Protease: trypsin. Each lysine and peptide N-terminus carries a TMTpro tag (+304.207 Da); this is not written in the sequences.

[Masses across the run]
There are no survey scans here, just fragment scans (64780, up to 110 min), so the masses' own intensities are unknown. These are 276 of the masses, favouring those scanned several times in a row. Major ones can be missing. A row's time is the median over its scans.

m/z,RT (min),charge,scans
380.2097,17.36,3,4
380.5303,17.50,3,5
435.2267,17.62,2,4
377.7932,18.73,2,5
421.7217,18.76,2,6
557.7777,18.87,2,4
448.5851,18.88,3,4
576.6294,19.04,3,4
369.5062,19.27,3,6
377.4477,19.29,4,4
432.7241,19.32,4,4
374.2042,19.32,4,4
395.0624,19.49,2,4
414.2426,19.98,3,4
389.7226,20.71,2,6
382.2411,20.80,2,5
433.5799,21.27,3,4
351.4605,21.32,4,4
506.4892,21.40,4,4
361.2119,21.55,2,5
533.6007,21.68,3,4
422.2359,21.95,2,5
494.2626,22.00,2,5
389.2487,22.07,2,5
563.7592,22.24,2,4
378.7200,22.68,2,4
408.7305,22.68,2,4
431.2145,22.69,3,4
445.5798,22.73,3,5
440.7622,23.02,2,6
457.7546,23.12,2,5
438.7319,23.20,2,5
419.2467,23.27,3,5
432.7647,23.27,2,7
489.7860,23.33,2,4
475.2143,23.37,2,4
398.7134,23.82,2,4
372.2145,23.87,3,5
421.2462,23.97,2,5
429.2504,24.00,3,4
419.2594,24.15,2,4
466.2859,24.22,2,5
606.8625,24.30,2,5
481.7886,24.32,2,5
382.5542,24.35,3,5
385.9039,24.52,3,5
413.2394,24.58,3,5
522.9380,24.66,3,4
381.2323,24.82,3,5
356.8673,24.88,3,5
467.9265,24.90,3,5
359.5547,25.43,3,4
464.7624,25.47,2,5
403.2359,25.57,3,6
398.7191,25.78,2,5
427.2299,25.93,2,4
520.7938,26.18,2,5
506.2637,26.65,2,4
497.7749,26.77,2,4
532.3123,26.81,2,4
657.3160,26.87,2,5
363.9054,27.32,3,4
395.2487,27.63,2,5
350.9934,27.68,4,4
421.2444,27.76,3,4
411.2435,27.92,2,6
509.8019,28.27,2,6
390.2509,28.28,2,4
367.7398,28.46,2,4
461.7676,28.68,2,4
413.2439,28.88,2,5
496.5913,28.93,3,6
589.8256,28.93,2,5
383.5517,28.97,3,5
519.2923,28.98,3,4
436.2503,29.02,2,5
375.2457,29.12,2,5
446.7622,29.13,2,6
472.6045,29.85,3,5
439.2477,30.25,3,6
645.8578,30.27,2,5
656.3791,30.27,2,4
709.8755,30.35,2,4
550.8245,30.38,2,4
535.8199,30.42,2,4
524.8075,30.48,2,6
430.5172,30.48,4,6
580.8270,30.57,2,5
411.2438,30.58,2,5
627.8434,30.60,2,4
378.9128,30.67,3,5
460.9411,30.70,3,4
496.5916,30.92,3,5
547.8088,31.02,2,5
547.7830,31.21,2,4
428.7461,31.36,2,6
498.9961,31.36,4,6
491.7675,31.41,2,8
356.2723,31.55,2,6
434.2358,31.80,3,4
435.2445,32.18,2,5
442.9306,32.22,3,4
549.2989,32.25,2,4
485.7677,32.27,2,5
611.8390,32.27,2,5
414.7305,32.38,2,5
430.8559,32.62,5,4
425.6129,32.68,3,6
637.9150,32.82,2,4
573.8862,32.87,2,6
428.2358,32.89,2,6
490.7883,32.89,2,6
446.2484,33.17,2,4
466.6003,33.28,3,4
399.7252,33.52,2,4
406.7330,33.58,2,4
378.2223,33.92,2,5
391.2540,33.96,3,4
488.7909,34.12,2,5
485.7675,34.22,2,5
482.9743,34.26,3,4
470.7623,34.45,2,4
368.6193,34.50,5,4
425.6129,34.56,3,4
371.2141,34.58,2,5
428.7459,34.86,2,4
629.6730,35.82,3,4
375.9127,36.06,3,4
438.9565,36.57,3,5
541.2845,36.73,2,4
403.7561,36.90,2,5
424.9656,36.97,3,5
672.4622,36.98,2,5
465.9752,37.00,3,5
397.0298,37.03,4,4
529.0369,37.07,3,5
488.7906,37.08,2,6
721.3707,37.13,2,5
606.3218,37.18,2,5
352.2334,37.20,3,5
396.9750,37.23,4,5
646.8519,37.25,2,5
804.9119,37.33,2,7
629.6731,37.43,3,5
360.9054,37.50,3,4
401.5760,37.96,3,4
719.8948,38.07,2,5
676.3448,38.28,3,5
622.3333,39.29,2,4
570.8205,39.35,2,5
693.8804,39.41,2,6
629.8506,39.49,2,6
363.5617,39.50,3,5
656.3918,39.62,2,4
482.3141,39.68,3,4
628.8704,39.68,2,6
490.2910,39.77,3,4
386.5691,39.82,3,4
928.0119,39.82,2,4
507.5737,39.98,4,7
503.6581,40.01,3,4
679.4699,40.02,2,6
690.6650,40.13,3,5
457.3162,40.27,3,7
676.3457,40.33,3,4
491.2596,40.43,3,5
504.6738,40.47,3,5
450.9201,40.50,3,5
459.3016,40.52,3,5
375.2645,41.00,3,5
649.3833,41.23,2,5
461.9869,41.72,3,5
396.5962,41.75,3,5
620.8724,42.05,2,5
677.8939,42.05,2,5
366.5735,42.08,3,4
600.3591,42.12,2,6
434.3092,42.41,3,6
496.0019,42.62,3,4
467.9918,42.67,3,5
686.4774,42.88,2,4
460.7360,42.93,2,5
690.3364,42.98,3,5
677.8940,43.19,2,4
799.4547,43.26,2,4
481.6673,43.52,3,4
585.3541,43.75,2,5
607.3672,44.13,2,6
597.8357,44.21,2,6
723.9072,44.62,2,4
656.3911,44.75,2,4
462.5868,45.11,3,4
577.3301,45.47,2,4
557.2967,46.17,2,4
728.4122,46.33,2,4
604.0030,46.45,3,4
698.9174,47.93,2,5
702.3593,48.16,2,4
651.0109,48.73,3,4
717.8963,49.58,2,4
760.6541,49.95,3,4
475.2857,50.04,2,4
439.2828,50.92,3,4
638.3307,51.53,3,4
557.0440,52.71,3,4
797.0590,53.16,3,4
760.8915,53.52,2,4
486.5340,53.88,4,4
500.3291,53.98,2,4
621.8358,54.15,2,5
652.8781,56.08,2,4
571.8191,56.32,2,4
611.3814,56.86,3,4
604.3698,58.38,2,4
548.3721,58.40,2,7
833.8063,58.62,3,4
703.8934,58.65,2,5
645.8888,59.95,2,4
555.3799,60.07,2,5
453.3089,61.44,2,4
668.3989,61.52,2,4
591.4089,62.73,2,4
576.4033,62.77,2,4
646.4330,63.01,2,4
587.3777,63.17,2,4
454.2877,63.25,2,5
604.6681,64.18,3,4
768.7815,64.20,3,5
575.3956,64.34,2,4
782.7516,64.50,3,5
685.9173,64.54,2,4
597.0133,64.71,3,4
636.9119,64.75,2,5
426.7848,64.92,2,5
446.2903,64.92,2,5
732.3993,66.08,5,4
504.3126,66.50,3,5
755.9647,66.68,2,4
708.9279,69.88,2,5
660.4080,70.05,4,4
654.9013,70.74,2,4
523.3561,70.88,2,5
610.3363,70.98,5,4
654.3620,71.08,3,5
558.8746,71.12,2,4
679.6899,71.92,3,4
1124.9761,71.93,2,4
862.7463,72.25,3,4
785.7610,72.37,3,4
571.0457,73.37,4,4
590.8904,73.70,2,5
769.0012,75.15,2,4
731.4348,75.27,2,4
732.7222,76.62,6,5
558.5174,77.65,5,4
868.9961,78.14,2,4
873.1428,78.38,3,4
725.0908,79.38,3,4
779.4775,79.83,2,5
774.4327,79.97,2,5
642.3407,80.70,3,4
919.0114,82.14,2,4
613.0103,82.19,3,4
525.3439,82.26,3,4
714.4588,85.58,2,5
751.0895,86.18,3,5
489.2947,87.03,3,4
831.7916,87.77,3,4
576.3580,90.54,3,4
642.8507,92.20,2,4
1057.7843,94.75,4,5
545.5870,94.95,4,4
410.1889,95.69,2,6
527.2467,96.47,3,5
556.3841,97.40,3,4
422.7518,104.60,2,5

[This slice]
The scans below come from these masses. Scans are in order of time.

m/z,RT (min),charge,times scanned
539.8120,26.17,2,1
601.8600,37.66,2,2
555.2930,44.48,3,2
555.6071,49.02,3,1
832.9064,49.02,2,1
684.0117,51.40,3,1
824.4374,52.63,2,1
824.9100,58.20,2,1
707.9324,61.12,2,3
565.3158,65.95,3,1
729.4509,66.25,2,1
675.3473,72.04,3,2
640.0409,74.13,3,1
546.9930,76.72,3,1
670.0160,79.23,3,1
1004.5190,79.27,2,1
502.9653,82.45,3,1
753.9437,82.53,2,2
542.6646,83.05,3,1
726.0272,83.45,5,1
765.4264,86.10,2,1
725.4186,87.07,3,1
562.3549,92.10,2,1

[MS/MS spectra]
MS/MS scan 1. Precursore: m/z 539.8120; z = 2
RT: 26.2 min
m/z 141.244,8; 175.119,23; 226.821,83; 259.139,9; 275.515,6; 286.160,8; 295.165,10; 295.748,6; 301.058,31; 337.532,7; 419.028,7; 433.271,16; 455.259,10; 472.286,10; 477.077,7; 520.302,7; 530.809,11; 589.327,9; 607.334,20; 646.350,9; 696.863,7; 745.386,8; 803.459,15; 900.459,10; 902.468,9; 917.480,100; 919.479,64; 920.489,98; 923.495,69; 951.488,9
Interpretation: QSSPVTR (confidence 75%)
Identified fragments: 175.119 y1+; 259.139 y2-NH3+; 433.271 b1+; 455.259 y4-NH3+; 472.286 y4+; 520.302 b2+; 530.809 p-H2O++; 589.327 b3-H2O+; 607.334 b3+; 646.350 y6+; 803.459 b5+

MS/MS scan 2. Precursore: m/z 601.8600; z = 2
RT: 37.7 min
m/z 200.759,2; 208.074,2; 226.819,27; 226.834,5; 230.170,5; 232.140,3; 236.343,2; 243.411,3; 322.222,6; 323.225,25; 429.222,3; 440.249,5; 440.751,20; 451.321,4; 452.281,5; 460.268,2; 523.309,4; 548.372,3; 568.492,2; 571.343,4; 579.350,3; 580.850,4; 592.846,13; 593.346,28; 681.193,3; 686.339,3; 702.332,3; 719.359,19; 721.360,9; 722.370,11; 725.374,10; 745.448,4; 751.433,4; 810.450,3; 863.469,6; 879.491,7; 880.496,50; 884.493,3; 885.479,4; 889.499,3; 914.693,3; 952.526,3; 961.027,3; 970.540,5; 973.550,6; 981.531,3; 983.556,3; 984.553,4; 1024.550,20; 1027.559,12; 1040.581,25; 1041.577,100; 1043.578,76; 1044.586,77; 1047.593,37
Interpretation: no reliable match

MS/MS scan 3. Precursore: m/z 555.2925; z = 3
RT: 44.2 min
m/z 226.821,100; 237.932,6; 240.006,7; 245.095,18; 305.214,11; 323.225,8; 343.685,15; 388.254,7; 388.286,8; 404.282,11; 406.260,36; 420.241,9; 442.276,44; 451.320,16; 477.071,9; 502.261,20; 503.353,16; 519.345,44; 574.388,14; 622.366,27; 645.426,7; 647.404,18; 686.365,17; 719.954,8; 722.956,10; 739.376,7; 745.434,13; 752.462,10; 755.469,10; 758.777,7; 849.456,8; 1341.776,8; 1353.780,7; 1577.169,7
Interpretation: TLQSDEPM[Oxidation]PVAR (confidence 99%)
Identified fragments: 305.214 whole tag; 343.685 y6++; 406.260 b1+; 442.276 y4+; 519.345 b2+; 622.366 y6-CH4SO+; 647.404 b3+; 686.365 y6+; 849.456 b5+

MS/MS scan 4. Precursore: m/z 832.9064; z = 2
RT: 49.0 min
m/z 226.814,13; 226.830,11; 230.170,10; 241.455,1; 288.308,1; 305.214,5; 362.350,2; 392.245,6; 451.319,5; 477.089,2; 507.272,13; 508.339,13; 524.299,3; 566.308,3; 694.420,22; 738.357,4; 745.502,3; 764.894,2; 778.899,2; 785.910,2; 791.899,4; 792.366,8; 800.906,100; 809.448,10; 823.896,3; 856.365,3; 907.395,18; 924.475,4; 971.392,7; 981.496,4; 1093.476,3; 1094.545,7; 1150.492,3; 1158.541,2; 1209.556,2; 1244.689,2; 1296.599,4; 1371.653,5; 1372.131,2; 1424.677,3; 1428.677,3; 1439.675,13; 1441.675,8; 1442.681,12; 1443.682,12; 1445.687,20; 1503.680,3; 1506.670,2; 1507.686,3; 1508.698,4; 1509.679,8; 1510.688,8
Interpretation: SDSM[Oxidation]DDWGK (confidence 99%)
Identified fragments: 305.214 whole tag; 392.245 b1+; 451.319 y1+; 507.272 b2+; 508.339 y2+; 566.308 a3+; 694.420 y3+; 792.366 b5-CH4SO+; 800.906 p-CH4SO++; 809.448 y4+; 823.896 p-H2O++; 856.365 b5+; 907.395 b6-CH4SO+; 924.475 y5+; 971.392 b6+; 1093.476 b7-CH4SO+; 1094.545 y7-CH4SO+; 1150.492 b8-CH4SO+; 1158.541 y7+

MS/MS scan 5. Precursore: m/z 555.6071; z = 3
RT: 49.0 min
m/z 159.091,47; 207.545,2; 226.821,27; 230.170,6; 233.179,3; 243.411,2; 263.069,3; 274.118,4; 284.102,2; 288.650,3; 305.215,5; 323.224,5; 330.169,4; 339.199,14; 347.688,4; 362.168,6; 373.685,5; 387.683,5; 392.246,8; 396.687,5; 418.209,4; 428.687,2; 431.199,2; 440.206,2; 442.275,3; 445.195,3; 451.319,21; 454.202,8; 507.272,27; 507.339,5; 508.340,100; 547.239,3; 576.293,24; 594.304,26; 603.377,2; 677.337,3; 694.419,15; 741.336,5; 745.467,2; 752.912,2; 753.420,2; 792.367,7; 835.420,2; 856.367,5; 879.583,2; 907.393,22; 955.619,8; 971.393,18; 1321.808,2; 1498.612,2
Same neutral mass as scan 4, in a different charge state and at about the same time. Recurring here: scan 4's b1+, b2+, b5+, b6+, y1+, y2+ and y3+.
Interpretation: SDSM[Oxidation]DDWGK (confidence 99%)
Identified fragments: 159.091 imm W; 263.069 int M[Oxidation]D; 305.215 whole tag; 339.199 y3-NH3++; 392.246 b1+; 451.319 y1+; 507.272 b2+; 508.340 y2+; 576.293 b3-H2O+; 594.304 b3+; 677.337 b4-CH4SO+; 694.419 y3+; 741.336 b4+; 792.367 b5-CH4SO+; 856.367 b5+; 907.393 b6-CH4SO+; 971.393 b6+

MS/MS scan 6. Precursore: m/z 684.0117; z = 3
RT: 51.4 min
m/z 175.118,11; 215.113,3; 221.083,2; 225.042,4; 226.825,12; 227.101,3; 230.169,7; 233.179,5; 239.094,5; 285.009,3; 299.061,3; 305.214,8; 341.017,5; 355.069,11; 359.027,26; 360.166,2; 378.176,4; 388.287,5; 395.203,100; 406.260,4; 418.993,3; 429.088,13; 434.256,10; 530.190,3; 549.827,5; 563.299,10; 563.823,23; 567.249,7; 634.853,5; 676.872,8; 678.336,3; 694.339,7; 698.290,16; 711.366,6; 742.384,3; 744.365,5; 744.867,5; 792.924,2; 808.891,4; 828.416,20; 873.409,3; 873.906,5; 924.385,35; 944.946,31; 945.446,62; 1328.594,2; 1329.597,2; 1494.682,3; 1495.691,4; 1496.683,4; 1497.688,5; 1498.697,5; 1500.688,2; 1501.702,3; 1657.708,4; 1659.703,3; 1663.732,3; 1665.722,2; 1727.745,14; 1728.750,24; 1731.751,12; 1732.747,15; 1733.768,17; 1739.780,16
Interpretation: EEMKPEMGDYGR (confidence 99%)
Identified fragments: 175.118 y1+; 215.113 y2-NH3+; 227.101 int PE; 305.214 whole tag; 378.176 y3-NH3+; 395.203 y3+; 406.260 a1+; 434.256 b1+; 530.190 int PEMGD; 563.299 b2+; 563.823 b4++; 567.249 y5+; 676.872 b6++; 678.336 p-NH3+++; 694.339 b3+; 698.290 y6+; 742.384 b7++; 744.365 y10++; 744.867 y10++ isotope; 808.891 y11++; 828.416 b9++; 924.385 y8+

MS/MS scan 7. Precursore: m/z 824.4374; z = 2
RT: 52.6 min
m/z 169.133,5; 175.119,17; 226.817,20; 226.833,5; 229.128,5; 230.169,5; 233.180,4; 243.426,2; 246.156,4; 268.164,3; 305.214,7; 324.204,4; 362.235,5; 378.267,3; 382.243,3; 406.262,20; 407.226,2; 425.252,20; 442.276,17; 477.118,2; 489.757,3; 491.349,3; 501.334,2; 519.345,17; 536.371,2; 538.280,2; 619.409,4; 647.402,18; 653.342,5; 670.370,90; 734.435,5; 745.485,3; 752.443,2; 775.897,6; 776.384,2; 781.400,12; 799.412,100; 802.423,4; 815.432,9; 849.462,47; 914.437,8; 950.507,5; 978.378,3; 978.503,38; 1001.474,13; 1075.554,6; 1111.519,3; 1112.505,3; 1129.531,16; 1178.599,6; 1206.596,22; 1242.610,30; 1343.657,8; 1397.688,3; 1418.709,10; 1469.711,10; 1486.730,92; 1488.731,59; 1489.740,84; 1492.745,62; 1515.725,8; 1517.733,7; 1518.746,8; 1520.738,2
Compared with scan 3, the neutral mass is about 16.00 Da lighter. The peaks in common include that scan's b1+, b2+, b3+, b5+ and y4+. Shifted by that mass: that scan's y6+ to 670.370.
Interpretation: TLQSDEPMPVAR (confidence 99%)
Identified fragments: 175.119 y1+; 229.128 y2-NH3+; 246.156 y2+; 268.164 int PVA; 305.214 whole tag; 378.267 a1+; 406.262 b1+; 425.252 y4-NH3+; 442.276 y4+; 491.349 a2+; 501.334 b2-H2O+; 519.345 b2+; 619.409 a3+; 647.402 b3+; 653.342 y6-NH3+; 670.370 y6+; 734.435 b4+; 781.400 y7-H2O+; 799.412 y7+; 815.432 p-H2O++; 849.462 b5+; 914.437 y8+; 950.507 a6+; 978.503 b6+; 1001.474 y9+; 1075.554 b7+; 1111.519 y10-H2O+; 1112.505 y10-NH3+; 1129.531 y10+; 1178.599 a8+; 1206.596 b8+; 1242.610 y11+

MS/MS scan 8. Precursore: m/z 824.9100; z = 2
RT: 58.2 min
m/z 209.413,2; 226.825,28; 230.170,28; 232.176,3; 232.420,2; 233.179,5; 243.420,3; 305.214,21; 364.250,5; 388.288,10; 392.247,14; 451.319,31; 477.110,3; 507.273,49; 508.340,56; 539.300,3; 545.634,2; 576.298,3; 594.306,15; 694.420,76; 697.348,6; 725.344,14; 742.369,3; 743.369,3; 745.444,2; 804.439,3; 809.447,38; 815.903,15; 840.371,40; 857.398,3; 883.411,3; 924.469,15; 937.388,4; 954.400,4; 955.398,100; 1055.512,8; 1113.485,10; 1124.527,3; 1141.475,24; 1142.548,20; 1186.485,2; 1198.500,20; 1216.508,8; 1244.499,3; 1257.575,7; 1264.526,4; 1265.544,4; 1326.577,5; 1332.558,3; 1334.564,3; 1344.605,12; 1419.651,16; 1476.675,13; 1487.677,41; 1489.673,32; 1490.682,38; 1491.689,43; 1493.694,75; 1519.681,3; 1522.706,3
Compared with scan 4, this peptide measures about 15.99 Da lighter. Shared peaks include scan 4's b1+, b2+, y1+, y2+, y3+, y4+ and y5+. Moved by the same mass: that scan's b5+ to 840.371, b6+ to 955.398, y7+ to 1142.548.
Interpretation: SDSMDDWGK (confidence 99%)
Identified fragments: 305.214 whole tag; 364.250 a1+; 392.247 b1+; 451.319 y1+; 507.273 b2+; 508.340 y2+; 576.298 b3-H2O+; 594.306 b3+; 694.420 y3+; 697.348 a4+; 725.344 b4+; 809.447 y4+; 815.903 p-H2O++; 840.371 b5+; 924.469 y5+; 937.388 b6-H2O+; 955.398 b6+; 1055.512 y6+; 1113.485 a7+; 1124.527 y7-H2O+; 1141.475 b7+; 1142.548 y7+; 1198.500 b8+; 1257.575 y8+

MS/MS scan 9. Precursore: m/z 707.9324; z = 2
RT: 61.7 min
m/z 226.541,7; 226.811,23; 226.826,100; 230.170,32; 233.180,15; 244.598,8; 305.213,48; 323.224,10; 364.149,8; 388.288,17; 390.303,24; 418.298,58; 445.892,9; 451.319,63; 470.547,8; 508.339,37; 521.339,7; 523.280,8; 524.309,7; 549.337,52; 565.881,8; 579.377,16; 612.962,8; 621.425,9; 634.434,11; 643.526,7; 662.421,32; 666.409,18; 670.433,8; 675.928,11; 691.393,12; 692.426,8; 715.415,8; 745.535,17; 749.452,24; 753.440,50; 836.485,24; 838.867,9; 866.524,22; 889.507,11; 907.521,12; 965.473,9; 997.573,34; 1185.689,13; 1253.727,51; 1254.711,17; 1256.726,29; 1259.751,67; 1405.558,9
Interpretation: IMISSAGK (confidence 99%)
Identified fragments: 305.213 whole tag; 390.303 a1+; 418.298 b1+; 451.319 y1+; 508.339 y2+; 521.339 a2+; 549.337 b2+; 579.377 y3+; 662.421 b3+; 666.409 y4+; 749.452 b4+; 753.440 y5+; 836.485 b5+; 866.524 y6+; 889.507 b6-H2O+; 907.521 b6+; 997.573 y7+

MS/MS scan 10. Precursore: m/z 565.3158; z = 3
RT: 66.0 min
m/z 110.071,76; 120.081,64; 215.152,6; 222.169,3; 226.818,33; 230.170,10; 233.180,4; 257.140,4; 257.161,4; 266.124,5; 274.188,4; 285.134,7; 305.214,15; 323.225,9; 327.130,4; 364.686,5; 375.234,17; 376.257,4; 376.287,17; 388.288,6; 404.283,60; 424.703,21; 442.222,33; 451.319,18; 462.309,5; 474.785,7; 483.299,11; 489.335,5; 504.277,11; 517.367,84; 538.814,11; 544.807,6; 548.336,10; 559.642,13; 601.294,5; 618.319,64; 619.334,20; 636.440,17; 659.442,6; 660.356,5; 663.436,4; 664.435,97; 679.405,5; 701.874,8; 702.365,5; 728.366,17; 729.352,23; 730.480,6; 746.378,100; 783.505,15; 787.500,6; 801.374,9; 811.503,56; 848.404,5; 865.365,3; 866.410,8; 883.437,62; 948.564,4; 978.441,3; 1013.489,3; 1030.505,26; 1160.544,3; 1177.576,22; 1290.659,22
Interpretation: VLFFHQNETVR (confidence 99%)
Identified fragments: 110.071 imm H; 120.081 imm F; 257.140 int FH-CO; 257.161 y2-NH3+; 266.124 int HQ; 274.188 y2+; 285.134 int FH; 305.214 whole tag; 364.686 y6-H2O++; 375.234 y3+; 376.287 a1+; 404.283 b1+; 442.222 y7++; 474.785 b5++; 504.277 y4+; 517.367 b2+; 538.814 b6++; 559.642 p-NH3+++; 601.294 y5-NH3+; 618.319 y5+; 636.440 a3+; 660.356 b8++; 664.435 b3+; 701.874 b9-H2O++; 702.365 b9-NH3++; 728.366 y6-H2O+; 729.352 y6-NH3+; 746.378 y6+; 783.505 a4+; 811.503 b4+; 866.410 y7-NH3+; 883.437 y7+; 948.564 b5+; 1030.505 y8+; 1160.544 y9-NH3+; 1177.576 y9+; 1290.659 y10+
Probably mixed in: ALGLAGPMNNK, charge 3, m/z 565.33; its peaks: 451.319 y1+; 489.335 b2+; 659.442 b4+; 679.405 y3+; 730.480 b5+; 787.500 b6+

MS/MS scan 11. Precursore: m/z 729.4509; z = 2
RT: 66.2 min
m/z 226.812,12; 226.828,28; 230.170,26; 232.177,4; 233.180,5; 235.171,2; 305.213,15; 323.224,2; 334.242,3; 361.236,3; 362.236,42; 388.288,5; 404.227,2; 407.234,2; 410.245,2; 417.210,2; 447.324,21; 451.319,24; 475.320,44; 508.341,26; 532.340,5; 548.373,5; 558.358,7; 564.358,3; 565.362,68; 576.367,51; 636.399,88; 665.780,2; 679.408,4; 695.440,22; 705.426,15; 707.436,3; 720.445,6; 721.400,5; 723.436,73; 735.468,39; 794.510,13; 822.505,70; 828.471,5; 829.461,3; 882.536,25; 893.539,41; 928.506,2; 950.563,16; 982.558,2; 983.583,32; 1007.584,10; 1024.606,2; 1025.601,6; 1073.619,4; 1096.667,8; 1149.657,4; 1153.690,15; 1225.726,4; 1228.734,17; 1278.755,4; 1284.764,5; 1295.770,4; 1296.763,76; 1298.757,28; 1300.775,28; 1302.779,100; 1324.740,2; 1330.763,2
Interpretation: GITFVAGGK (confidence 99%)
Identified fragments: 305.213 whole tag; 334.242 a1+; 362.236 b1+; 447.324 a2+; 451.319 y1+; 475.320 b2+; 508.341 y2+; 548.373 a3+; 558.358 b3-H2O+; 565.362 y3+; 576.367 b3+; 636.399 y4+; 695.440 a4+; 705.426 b4-H2O+; 720.445 p-H2O++; 723.436 b4+; 735.468 y5+; 794.510 a5+; 822.505 b5+; 882.536 y6+; 893.539 b6+; 950.563 b7+; 983.583 y7+; 1007.584 b8+; 1096.667 y8+

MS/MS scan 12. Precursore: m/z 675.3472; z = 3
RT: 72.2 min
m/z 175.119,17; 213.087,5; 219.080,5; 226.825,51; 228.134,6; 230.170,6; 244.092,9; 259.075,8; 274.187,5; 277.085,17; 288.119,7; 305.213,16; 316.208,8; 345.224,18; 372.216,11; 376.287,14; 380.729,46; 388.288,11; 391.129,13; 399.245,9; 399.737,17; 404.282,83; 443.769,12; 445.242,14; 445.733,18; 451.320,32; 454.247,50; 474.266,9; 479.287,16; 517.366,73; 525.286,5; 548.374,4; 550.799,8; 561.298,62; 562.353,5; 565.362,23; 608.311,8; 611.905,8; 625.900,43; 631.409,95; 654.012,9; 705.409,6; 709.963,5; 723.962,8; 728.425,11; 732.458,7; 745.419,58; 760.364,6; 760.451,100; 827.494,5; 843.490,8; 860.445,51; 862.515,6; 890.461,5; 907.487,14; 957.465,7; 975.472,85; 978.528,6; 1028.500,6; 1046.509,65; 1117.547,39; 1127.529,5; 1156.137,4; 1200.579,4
Interpretation: VLNEM[Oxidation]AADDALSEAVR (confidence 99%)
Identified fragments: 175.119 y1+; 219.080 int M[Oxidation]A; 228.134 int LN; 244.092 int NE; 259.075 int EM[Oxidation]-H2O; 274.187 y2+; 277.085 int EM[Oxidation]; 288.119 int SEA; 305.213 whole tag; 345.224 y3+; 376.287 a1+; 391.129 int NEM[Oxidation]; 404.282 b1+; 474.266 y4+; 517.366 b2+; 561.298 y5+; 631.409 b3+; 654.012 p-CH4SO+++; 732.458 a4+; 745.419 y7+; 760.451 b4+; 843.490 b5-CH4SO+; 860.445 y8+; 890.461 b5-NH3+; 907.487 b5+; 957.465 y9-H2O+; 975.472 y9+; 978.528 b6+; 1028.500 y10-H2O+; 1046.509 y10+; 1117.547 y11+; 1200.579 y12-CH4SO+

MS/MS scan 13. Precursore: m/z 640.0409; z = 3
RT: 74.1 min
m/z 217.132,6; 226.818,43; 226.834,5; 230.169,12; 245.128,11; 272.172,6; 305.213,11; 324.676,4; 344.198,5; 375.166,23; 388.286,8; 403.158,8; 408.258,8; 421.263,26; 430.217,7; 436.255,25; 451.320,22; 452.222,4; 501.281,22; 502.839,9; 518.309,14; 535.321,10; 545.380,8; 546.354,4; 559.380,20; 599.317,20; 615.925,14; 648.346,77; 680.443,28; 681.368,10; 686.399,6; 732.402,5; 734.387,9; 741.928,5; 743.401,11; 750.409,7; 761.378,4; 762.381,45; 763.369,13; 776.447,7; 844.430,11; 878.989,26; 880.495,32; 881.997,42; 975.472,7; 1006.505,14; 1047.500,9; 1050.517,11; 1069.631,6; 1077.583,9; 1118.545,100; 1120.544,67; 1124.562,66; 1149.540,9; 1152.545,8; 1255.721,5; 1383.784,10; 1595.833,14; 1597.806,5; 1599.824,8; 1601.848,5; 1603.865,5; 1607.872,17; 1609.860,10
Interpretation: MVQSVLDAYRK (confidence 90%)
Identified fragments: 305.213 whole tag; 408.258 a1+; 421.263 y4++; 436.255 b1+; 451.320 y1+; 535.321 b2+; 732.402 b4-H2O+; 734.387 b10++; 741.928 y10++; 750.409 b4+; 1069.631 y6+; 1077.583 b7+; 1255.721 y8+; 1383.784 y9+
Probably mixed in: MYYPFVR, charge 2, m/z 640.34; its peaks: 518.309 y4+; 599.317 b2+; 681.368 y5+; 762.381 b3+; 844.430 y6+

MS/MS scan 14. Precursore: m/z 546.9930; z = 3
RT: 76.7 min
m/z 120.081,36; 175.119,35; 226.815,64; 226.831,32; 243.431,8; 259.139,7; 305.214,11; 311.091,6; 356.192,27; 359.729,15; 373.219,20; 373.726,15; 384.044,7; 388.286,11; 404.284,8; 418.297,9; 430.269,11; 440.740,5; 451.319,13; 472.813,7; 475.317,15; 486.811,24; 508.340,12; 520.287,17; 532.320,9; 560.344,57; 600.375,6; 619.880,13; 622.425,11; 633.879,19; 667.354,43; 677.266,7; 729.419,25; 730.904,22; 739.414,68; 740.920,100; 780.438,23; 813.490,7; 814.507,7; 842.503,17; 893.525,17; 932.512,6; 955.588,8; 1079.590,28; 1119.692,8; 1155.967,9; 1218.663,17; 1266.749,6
Interpretation: VRGELLFFPTR (confidence 99%)
Identified fragments: 120.081 imm F; 175.119 y1+; 259.139 y2-NH3+; 305.214 whole tag; 356.192 y3-NH3+; 373.219 y3+; 373.726 b4++; 404.284 b1+; 430.269 b5++; 486.811 b6++; 520.287 y4+; 560.344 b7++; 600.375 b3-NH3+; 633.879 b8++; 667.354 y5+; 729.419 b4-NH3+; 780.438 y6+; 842.503 b5-NH3+; 893.525 y7+; 955.588 b6-NH3+; 1079.590 y9+; 1119.692 b7+; 1218.663 y10-NH3+; 1266.749 b8+

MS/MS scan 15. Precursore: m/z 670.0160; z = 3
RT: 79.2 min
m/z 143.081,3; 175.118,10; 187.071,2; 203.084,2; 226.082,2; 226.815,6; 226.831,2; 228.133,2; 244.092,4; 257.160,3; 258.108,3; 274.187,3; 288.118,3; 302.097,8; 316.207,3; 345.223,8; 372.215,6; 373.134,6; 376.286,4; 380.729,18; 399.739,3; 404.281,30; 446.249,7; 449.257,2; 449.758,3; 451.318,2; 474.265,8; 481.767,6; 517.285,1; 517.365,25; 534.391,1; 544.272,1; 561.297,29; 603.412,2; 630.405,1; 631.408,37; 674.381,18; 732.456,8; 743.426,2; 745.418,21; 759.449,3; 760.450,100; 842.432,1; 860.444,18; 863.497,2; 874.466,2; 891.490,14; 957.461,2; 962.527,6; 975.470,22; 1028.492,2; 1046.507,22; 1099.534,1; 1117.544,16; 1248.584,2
Against scan 12, the neutral mass is about 15.99 Da lighter. Recurring here: that scan's y3+, y4+, y5+, y7+, y8+, y9+, y10+ and y11+. Moved by the same mass: scan 12's b5+ to 891.490, b6+ to 962.527.
Interpretation: VLNEMAADDALSEAVR (confidence 99%)
Identified fragments: 143.081 int AA; 175.118 y1+; 187.071 int AD; 203.084 int MA; 226.082 int NE-H2O; 228.133 int LN; 244.092 int NE; 257.160 y2-NH3+; 258.108 int AAD; 274.187 y2+; 288.118 int SEA; 302.097 int ADD; 345.223 y3+; 373.134 int AADD; 376.286 a1+; 404.281 b1+; 474.265 y4+; 517.365 b2+; 544.272 y5-NH3+; 561.297 y5+; 603.412 a3+; 631.408 b3+; 674.381 y6+; 732.456 a4+; 743.426 b4-NH3+; 745.418 y7+; 760.450 b4+; 842.432 y8-H2O+; 860.444 y8+; 863.497 a5+; 874.466 b5-NH3+; 891.490 b5+; 957.461 y9-H2O+; 962.527 b6+; 975.470 y9+; 1028.492 y10-H2O+; 1046.507 y10+; 1099.534 y11-H2O+; 1117.544 y11+; 1248.584 y12+

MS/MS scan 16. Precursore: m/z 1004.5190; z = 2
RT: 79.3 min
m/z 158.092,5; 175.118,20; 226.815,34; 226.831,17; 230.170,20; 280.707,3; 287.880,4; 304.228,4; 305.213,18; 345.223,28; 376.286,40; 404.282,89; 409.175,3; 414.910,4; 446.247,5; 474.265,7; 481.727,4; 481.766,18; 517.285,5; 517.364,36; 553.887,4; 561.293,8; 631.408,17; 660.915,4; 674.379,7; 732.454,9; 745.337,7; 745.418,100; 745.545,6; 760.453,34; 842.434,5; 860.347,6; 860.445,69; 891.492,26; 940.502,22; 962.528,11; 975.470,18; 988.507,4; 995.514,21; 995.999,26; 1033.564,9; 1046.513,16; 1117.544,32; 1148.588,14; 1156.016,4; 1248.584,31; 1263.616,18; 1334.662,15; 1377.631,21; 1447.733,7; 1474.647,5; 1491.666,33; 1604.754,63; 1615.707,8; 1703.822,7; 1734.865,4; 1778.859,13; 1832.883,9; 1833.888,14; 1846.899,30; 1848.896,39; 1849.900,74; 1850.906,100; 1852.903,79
Same neutral mass as scan 15, in a different charge state and at about the same time. Recurring here: that scan's y5+, y6+, y7+, y8+, y9+, y10+, y11+ and y12+.
Interpretation: VLNEMAADDALSEAVR (confidence 99%)
Identified fragments: 158.092 y1-NH3+; 175.118 y1+; 305.213 whole tag; 345.223 y3+; 376.286 a1+; 404.282 b1+; 474.265 y4+; 517.364 b2+; 561.293 y5+; 631.408 b3+; 674.379 y6+; 732.454 a4+; 745.418 y7+; 760.453 b4+; 842.434 y8-H2O+; 860.445 y8+; 891.492 b5+; 962.528 b6+; 975.470 y9+; 995.514 p-H2O++; 995.999 p-NH3++; 1033.564 b7+; 1046.513 y10+; 1117.544 y11+; 1148.588 b8+; 1248.584 y12+; 1263.616 b9+; 1334.662 b10+; 1377.631 y13+; 1447.733 b11+; 1474.647 y14-NH3+; 1491.666 y14+; 1604.754 y15+; 1734.865 b14+

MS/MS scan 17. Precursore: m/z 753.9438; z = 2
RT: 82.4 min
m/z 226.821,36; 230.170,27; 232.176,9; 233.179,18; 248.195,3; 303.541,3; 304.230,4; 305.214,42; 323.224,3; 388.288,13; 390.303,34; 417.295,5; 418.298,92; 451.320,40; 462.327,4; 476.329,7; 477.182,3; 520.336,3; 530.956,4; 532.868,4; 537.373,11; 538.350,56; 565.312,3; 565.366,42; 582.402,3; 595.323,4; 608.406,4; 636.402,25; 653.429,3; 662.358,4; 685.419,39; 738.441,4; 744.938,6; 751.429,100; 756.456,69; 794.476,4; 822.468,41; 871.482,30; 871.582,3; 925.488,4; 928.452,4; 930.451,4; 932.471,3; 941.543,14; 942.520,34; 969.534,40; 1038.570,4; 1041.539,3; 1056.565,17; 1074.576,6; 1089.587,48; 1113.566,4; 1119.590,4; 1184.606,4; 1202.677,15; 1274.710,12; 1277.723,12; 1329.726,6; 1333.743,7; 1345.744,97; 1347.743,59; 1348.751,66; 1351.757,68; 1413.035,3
Interpretation: LFADAFSK (confidence 99%)
Identified fragments: 305.214 whole tag; 390.303 a1+; 418.298 b1+; 451.320 y1+; 520.336 y2-H2O+; 537.373 a2+; 538.350 y2+; 565.366 b2+; 608.406 a3+; 636.402 b3+; 685.419 y3+; 738.441 y4-H2O+; 744.938 p-H2O++; 751.429 b4+; 756.456 y4+; 794.476 a5+; 822.468 b5+; 871.482 y5+; 925.488 y6-NH3+; 941.543 a6+; 942.520 y6+; 969.534 b6+; 1056.565 b7+; 1089.587 y7+

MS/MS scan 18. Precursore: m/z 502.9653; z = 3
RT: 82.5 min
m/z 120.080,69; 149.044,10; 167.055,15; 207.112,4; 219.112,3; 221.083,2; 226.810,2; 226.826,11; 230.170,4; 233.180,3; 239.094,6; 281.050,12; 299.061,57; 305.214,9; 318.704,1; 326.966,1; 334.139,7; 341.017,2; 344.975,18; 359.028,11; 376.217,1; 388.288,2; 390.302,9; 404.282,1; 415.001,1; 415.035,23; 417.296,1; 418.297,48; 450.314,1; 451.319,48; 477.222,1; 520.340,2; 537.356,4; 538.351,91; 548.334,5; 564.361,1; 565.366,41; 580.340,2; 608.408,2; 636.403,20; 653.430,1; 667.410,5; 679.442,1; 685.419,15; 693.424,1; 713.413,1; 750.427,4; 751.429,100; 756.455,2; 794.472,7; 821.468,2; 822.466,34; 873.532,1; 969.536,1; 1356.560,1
Same neutral mass as scan 17, in a different charge state and at about the same time. Recurring here: that scan's b3+, b4+, b5+, b6+, y1+, y2+, y3+ and y4+.
Interpretation: LFADAFSK (confidence 99%)
Identified fragments: 120.080 imm F; 219.112 int FA; 305.214 whole tag; 334.139 int FAD; 390.302 a1+; 418.297 b1+; 451.319 y1+; 520.340 y2-H2O+; 538.351 y2+; 565.366 b2+; 608.408 a3+; 636.403 b3+; 667.410 y3-H2O+; 685.419 y3+; 751.429 b4+; 756.455 y4+; 794.472 a5+; 822.466 b5+; 969.536 b6+

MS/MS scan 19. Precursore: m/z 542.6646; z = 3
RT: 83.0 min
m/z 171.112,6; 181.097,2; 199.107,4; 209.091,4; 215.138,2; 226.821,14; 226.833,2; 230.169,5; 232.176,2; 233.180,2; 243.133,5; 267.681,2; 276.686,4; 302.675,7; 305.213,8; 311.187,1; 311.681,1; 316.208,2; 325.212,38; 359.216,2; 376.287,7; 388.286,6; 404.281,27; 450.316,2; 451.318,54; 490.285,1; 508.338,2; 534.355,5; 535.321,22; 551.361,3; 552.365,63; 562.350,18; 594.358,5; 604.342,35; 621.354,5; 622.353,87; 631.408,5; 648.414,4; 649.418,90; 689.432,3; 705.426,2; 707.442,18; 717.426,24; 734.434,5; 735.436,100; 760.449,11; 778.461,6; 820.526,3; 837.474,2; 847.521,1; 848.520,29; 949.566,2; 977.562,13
Interpretation: VMSLLEPTK (confidence 99%)
Identified fragments: 171.112 int PT-CO; 181.097 int PT-H2O; 199.107 int PT; 215.138 int LE-CO; 243.133 int LE; 267.681 y2-H2O++; 276.686 y2++; 305.213 whole tag; 316.208 y3-H2O++; 325.212 y3++; 376.287 a1+; 404.281 b1+; 451.318 y1+; 534.355 y2-H2O+; 535.321 b2+; 552.365 y2+; 594.358 a3+; 604.342 b3-H2O+; 622.353 b3+; 631.408 y3-H2O+; 649.418 y3+; 707.442 a4+; 717.426 b4-H2O+; 735.436 b4+; 760.449 y4-H2O+; 778.461 y4+; 820.526 a5+; 848.520 b5+; 949.566 a6+; 977.562 b6+

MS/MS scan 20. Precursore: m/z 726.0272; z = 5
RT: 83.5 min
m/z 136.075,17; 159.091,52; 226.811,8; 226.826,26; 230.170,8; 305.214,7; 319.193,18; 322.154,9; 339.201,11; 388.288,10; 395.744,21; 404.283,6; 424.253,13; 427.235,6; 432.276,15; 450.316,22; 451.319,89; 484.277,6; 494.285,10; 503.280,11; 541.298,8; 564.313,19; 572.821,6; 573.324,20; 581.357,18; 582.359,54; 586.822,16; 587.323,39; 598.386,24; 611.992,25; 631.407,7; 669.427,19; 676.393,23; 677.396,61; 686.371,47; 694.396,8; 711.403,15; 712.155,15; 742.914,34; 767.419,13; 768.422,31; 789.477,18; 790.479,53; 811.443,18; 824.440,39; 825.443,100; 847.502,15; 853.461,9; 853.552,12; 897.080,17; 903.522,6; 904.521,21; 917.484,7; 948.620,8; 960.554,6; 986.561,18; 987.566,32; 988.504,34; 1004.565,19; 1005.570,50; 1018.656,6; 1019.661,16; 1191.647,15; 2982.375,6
Interpretation: NEEKFDLHPDPTKPLVALAFK (confidence 90%)
Identified fragments: 305.214 whole tag; 451.319 y1+; 541.298 b8+++; 581.357 y2-NH3+; 598.386 y2+; 611.992 b10+++; 631.407 int PTK; 669.427 y3+; 686.371 b6++; 742.914 b7++; 811.443 b8++; 853.552 y5+; 897.080 y11++; 917.484 b10++; 986.561 b18+++

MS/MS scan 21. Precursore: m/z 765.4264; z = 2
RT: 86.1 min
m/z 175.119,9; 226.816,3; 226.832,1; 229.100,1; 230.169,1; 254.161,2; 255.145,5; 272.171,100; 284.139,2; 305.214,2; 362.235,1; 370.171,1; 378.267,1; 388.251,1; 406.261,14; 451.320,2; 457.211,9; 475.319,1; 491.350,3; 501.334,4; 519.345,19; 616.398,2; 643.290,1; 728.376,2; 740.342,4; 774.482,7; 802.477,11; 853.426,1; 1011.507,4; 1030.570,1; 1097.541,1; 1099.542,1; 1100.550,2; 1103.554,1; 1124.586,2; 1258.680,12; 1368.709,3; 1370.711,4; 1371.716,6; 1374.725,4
Interpretation: TLPWPMLDPR (confidence 99%)
Identified fragments: 175.119 y1+; 229.100 int PM; 254.161 y2-H2O+; 255.145 y2-NH3+; 272.171 y2+; 284.139 int PW; 305.214 whole tag; 370.171 y3-NH3+; 378.267 a1+; 406.261 b1+; 457.211 int PMLD; 491.350 a2+; 501.334 b2-H2O+; 519.345 b2+; 616.398 b3+; 728.376 y6+; 740.342 int PWPMLD; 774.482 a4+; 802.477 b4+; 1011.507 y8+; 1030.570 b6+; 1124.586 y9+; 1258.680 b8+

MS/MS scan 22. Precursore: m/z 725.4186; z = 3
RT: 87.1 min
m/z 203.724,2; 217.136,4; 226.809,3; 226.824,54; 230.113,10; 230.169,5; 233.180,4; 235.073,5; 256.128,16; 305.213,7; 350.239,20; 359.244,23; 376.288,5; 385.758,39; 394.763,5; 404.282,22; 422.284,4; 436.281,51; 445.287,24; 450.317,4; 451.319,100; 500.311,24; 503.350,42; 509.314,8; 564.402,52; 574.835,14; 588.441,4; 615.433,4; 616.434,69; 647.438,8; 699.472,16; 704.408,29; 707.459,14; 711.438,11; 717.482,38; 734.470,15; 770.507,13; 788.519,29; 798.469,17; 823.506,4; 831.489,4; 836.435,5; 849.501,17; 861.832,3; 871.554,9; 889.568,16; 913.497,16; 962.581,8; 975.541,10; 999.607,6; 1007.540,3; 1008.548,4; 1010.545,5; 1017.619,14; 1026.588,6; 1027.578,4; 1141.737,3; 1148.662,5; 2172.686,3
Interpretation: VVITATQMLDSM[Oxidation]IK (confidence 99%)
Identified fragments: 230.113 int TQ; 235.073 int SM[Oxidation]; 305.213 whole tag; 376.288 a1+; 404.282 b1+; 451.319 y1+; 503.350 b2+; 564.402 y2+; 588.441 a3+; 616.434 b3+; 647.438 y3-CH4SO+; 699.472 b4-H2O+; 711.438 y3+; 717.482 b4+; 734.470 y4-CH4SO+; 770.507 b5-H2O+; 788.519 b5+; 798.469 y4+; 849.501 y5-CH4SO+; 871.554 b6-H2O+; 889.568 b6+; 913.497 y5+; 962.581 y6-CH4SO+; 999.607 b7-H2O+; 1017.619 b7+; 1026.588 y6+; 1148.662 b8+

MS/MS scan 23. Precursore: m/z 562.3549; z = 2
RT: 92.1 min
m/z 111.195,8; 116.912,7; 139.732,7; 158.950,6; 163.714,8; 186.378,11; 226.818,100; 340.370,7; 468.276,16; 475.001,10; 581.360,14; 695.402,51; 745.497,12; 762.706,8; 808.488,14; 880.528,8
Interpretation: YINLALL (confidence 90%)
Identified fragments: 468.276 b1+; 581.360 b2+; 695.402 b3+; 808.488 b4+

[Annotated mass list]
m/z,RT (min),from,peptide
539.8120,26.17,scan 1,QSSPVTR (uncertain)
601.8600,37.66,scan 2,unknown
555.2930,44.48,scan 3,TLQSDEPM[Oxidation]PVAR
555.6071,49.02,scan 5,SDSM[Oxidation]DDWGK
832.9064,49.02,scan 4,SDSM[Oxidation]DDWGK
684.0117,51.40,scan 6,EEMKPEMGDYGR
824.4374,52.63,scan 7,TLQSDEPMPVAR
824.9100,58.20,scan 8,SDSMDDWGK
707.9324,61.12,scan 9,IMISSAGK
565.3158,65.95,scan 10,VLFFHQNETVR
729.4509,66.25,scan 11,GITFVAGGK
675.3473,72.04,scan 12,VLNEM[Oxidation]AADDALSEAVR
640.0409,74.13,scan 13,MVQSVLDAYRK
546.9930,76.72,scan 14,VRGELLFFPTR
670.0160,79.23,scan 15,VLNEMAADDALSEAVR
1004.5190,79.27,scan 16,VLNEMAADDALSEAVR
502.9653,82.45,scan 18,LFADAFSK
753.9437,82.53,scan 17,LFADAFSK
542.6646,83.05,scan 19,VMSLLEPTK
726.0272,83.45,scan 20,NEEKFDLHPDPTKPLVALAFK
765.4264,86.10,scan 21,TLPWPMLDPR
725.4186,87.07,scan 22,VVITATQMLDSM[Oxidation]IK
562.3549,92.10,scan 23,YINLALL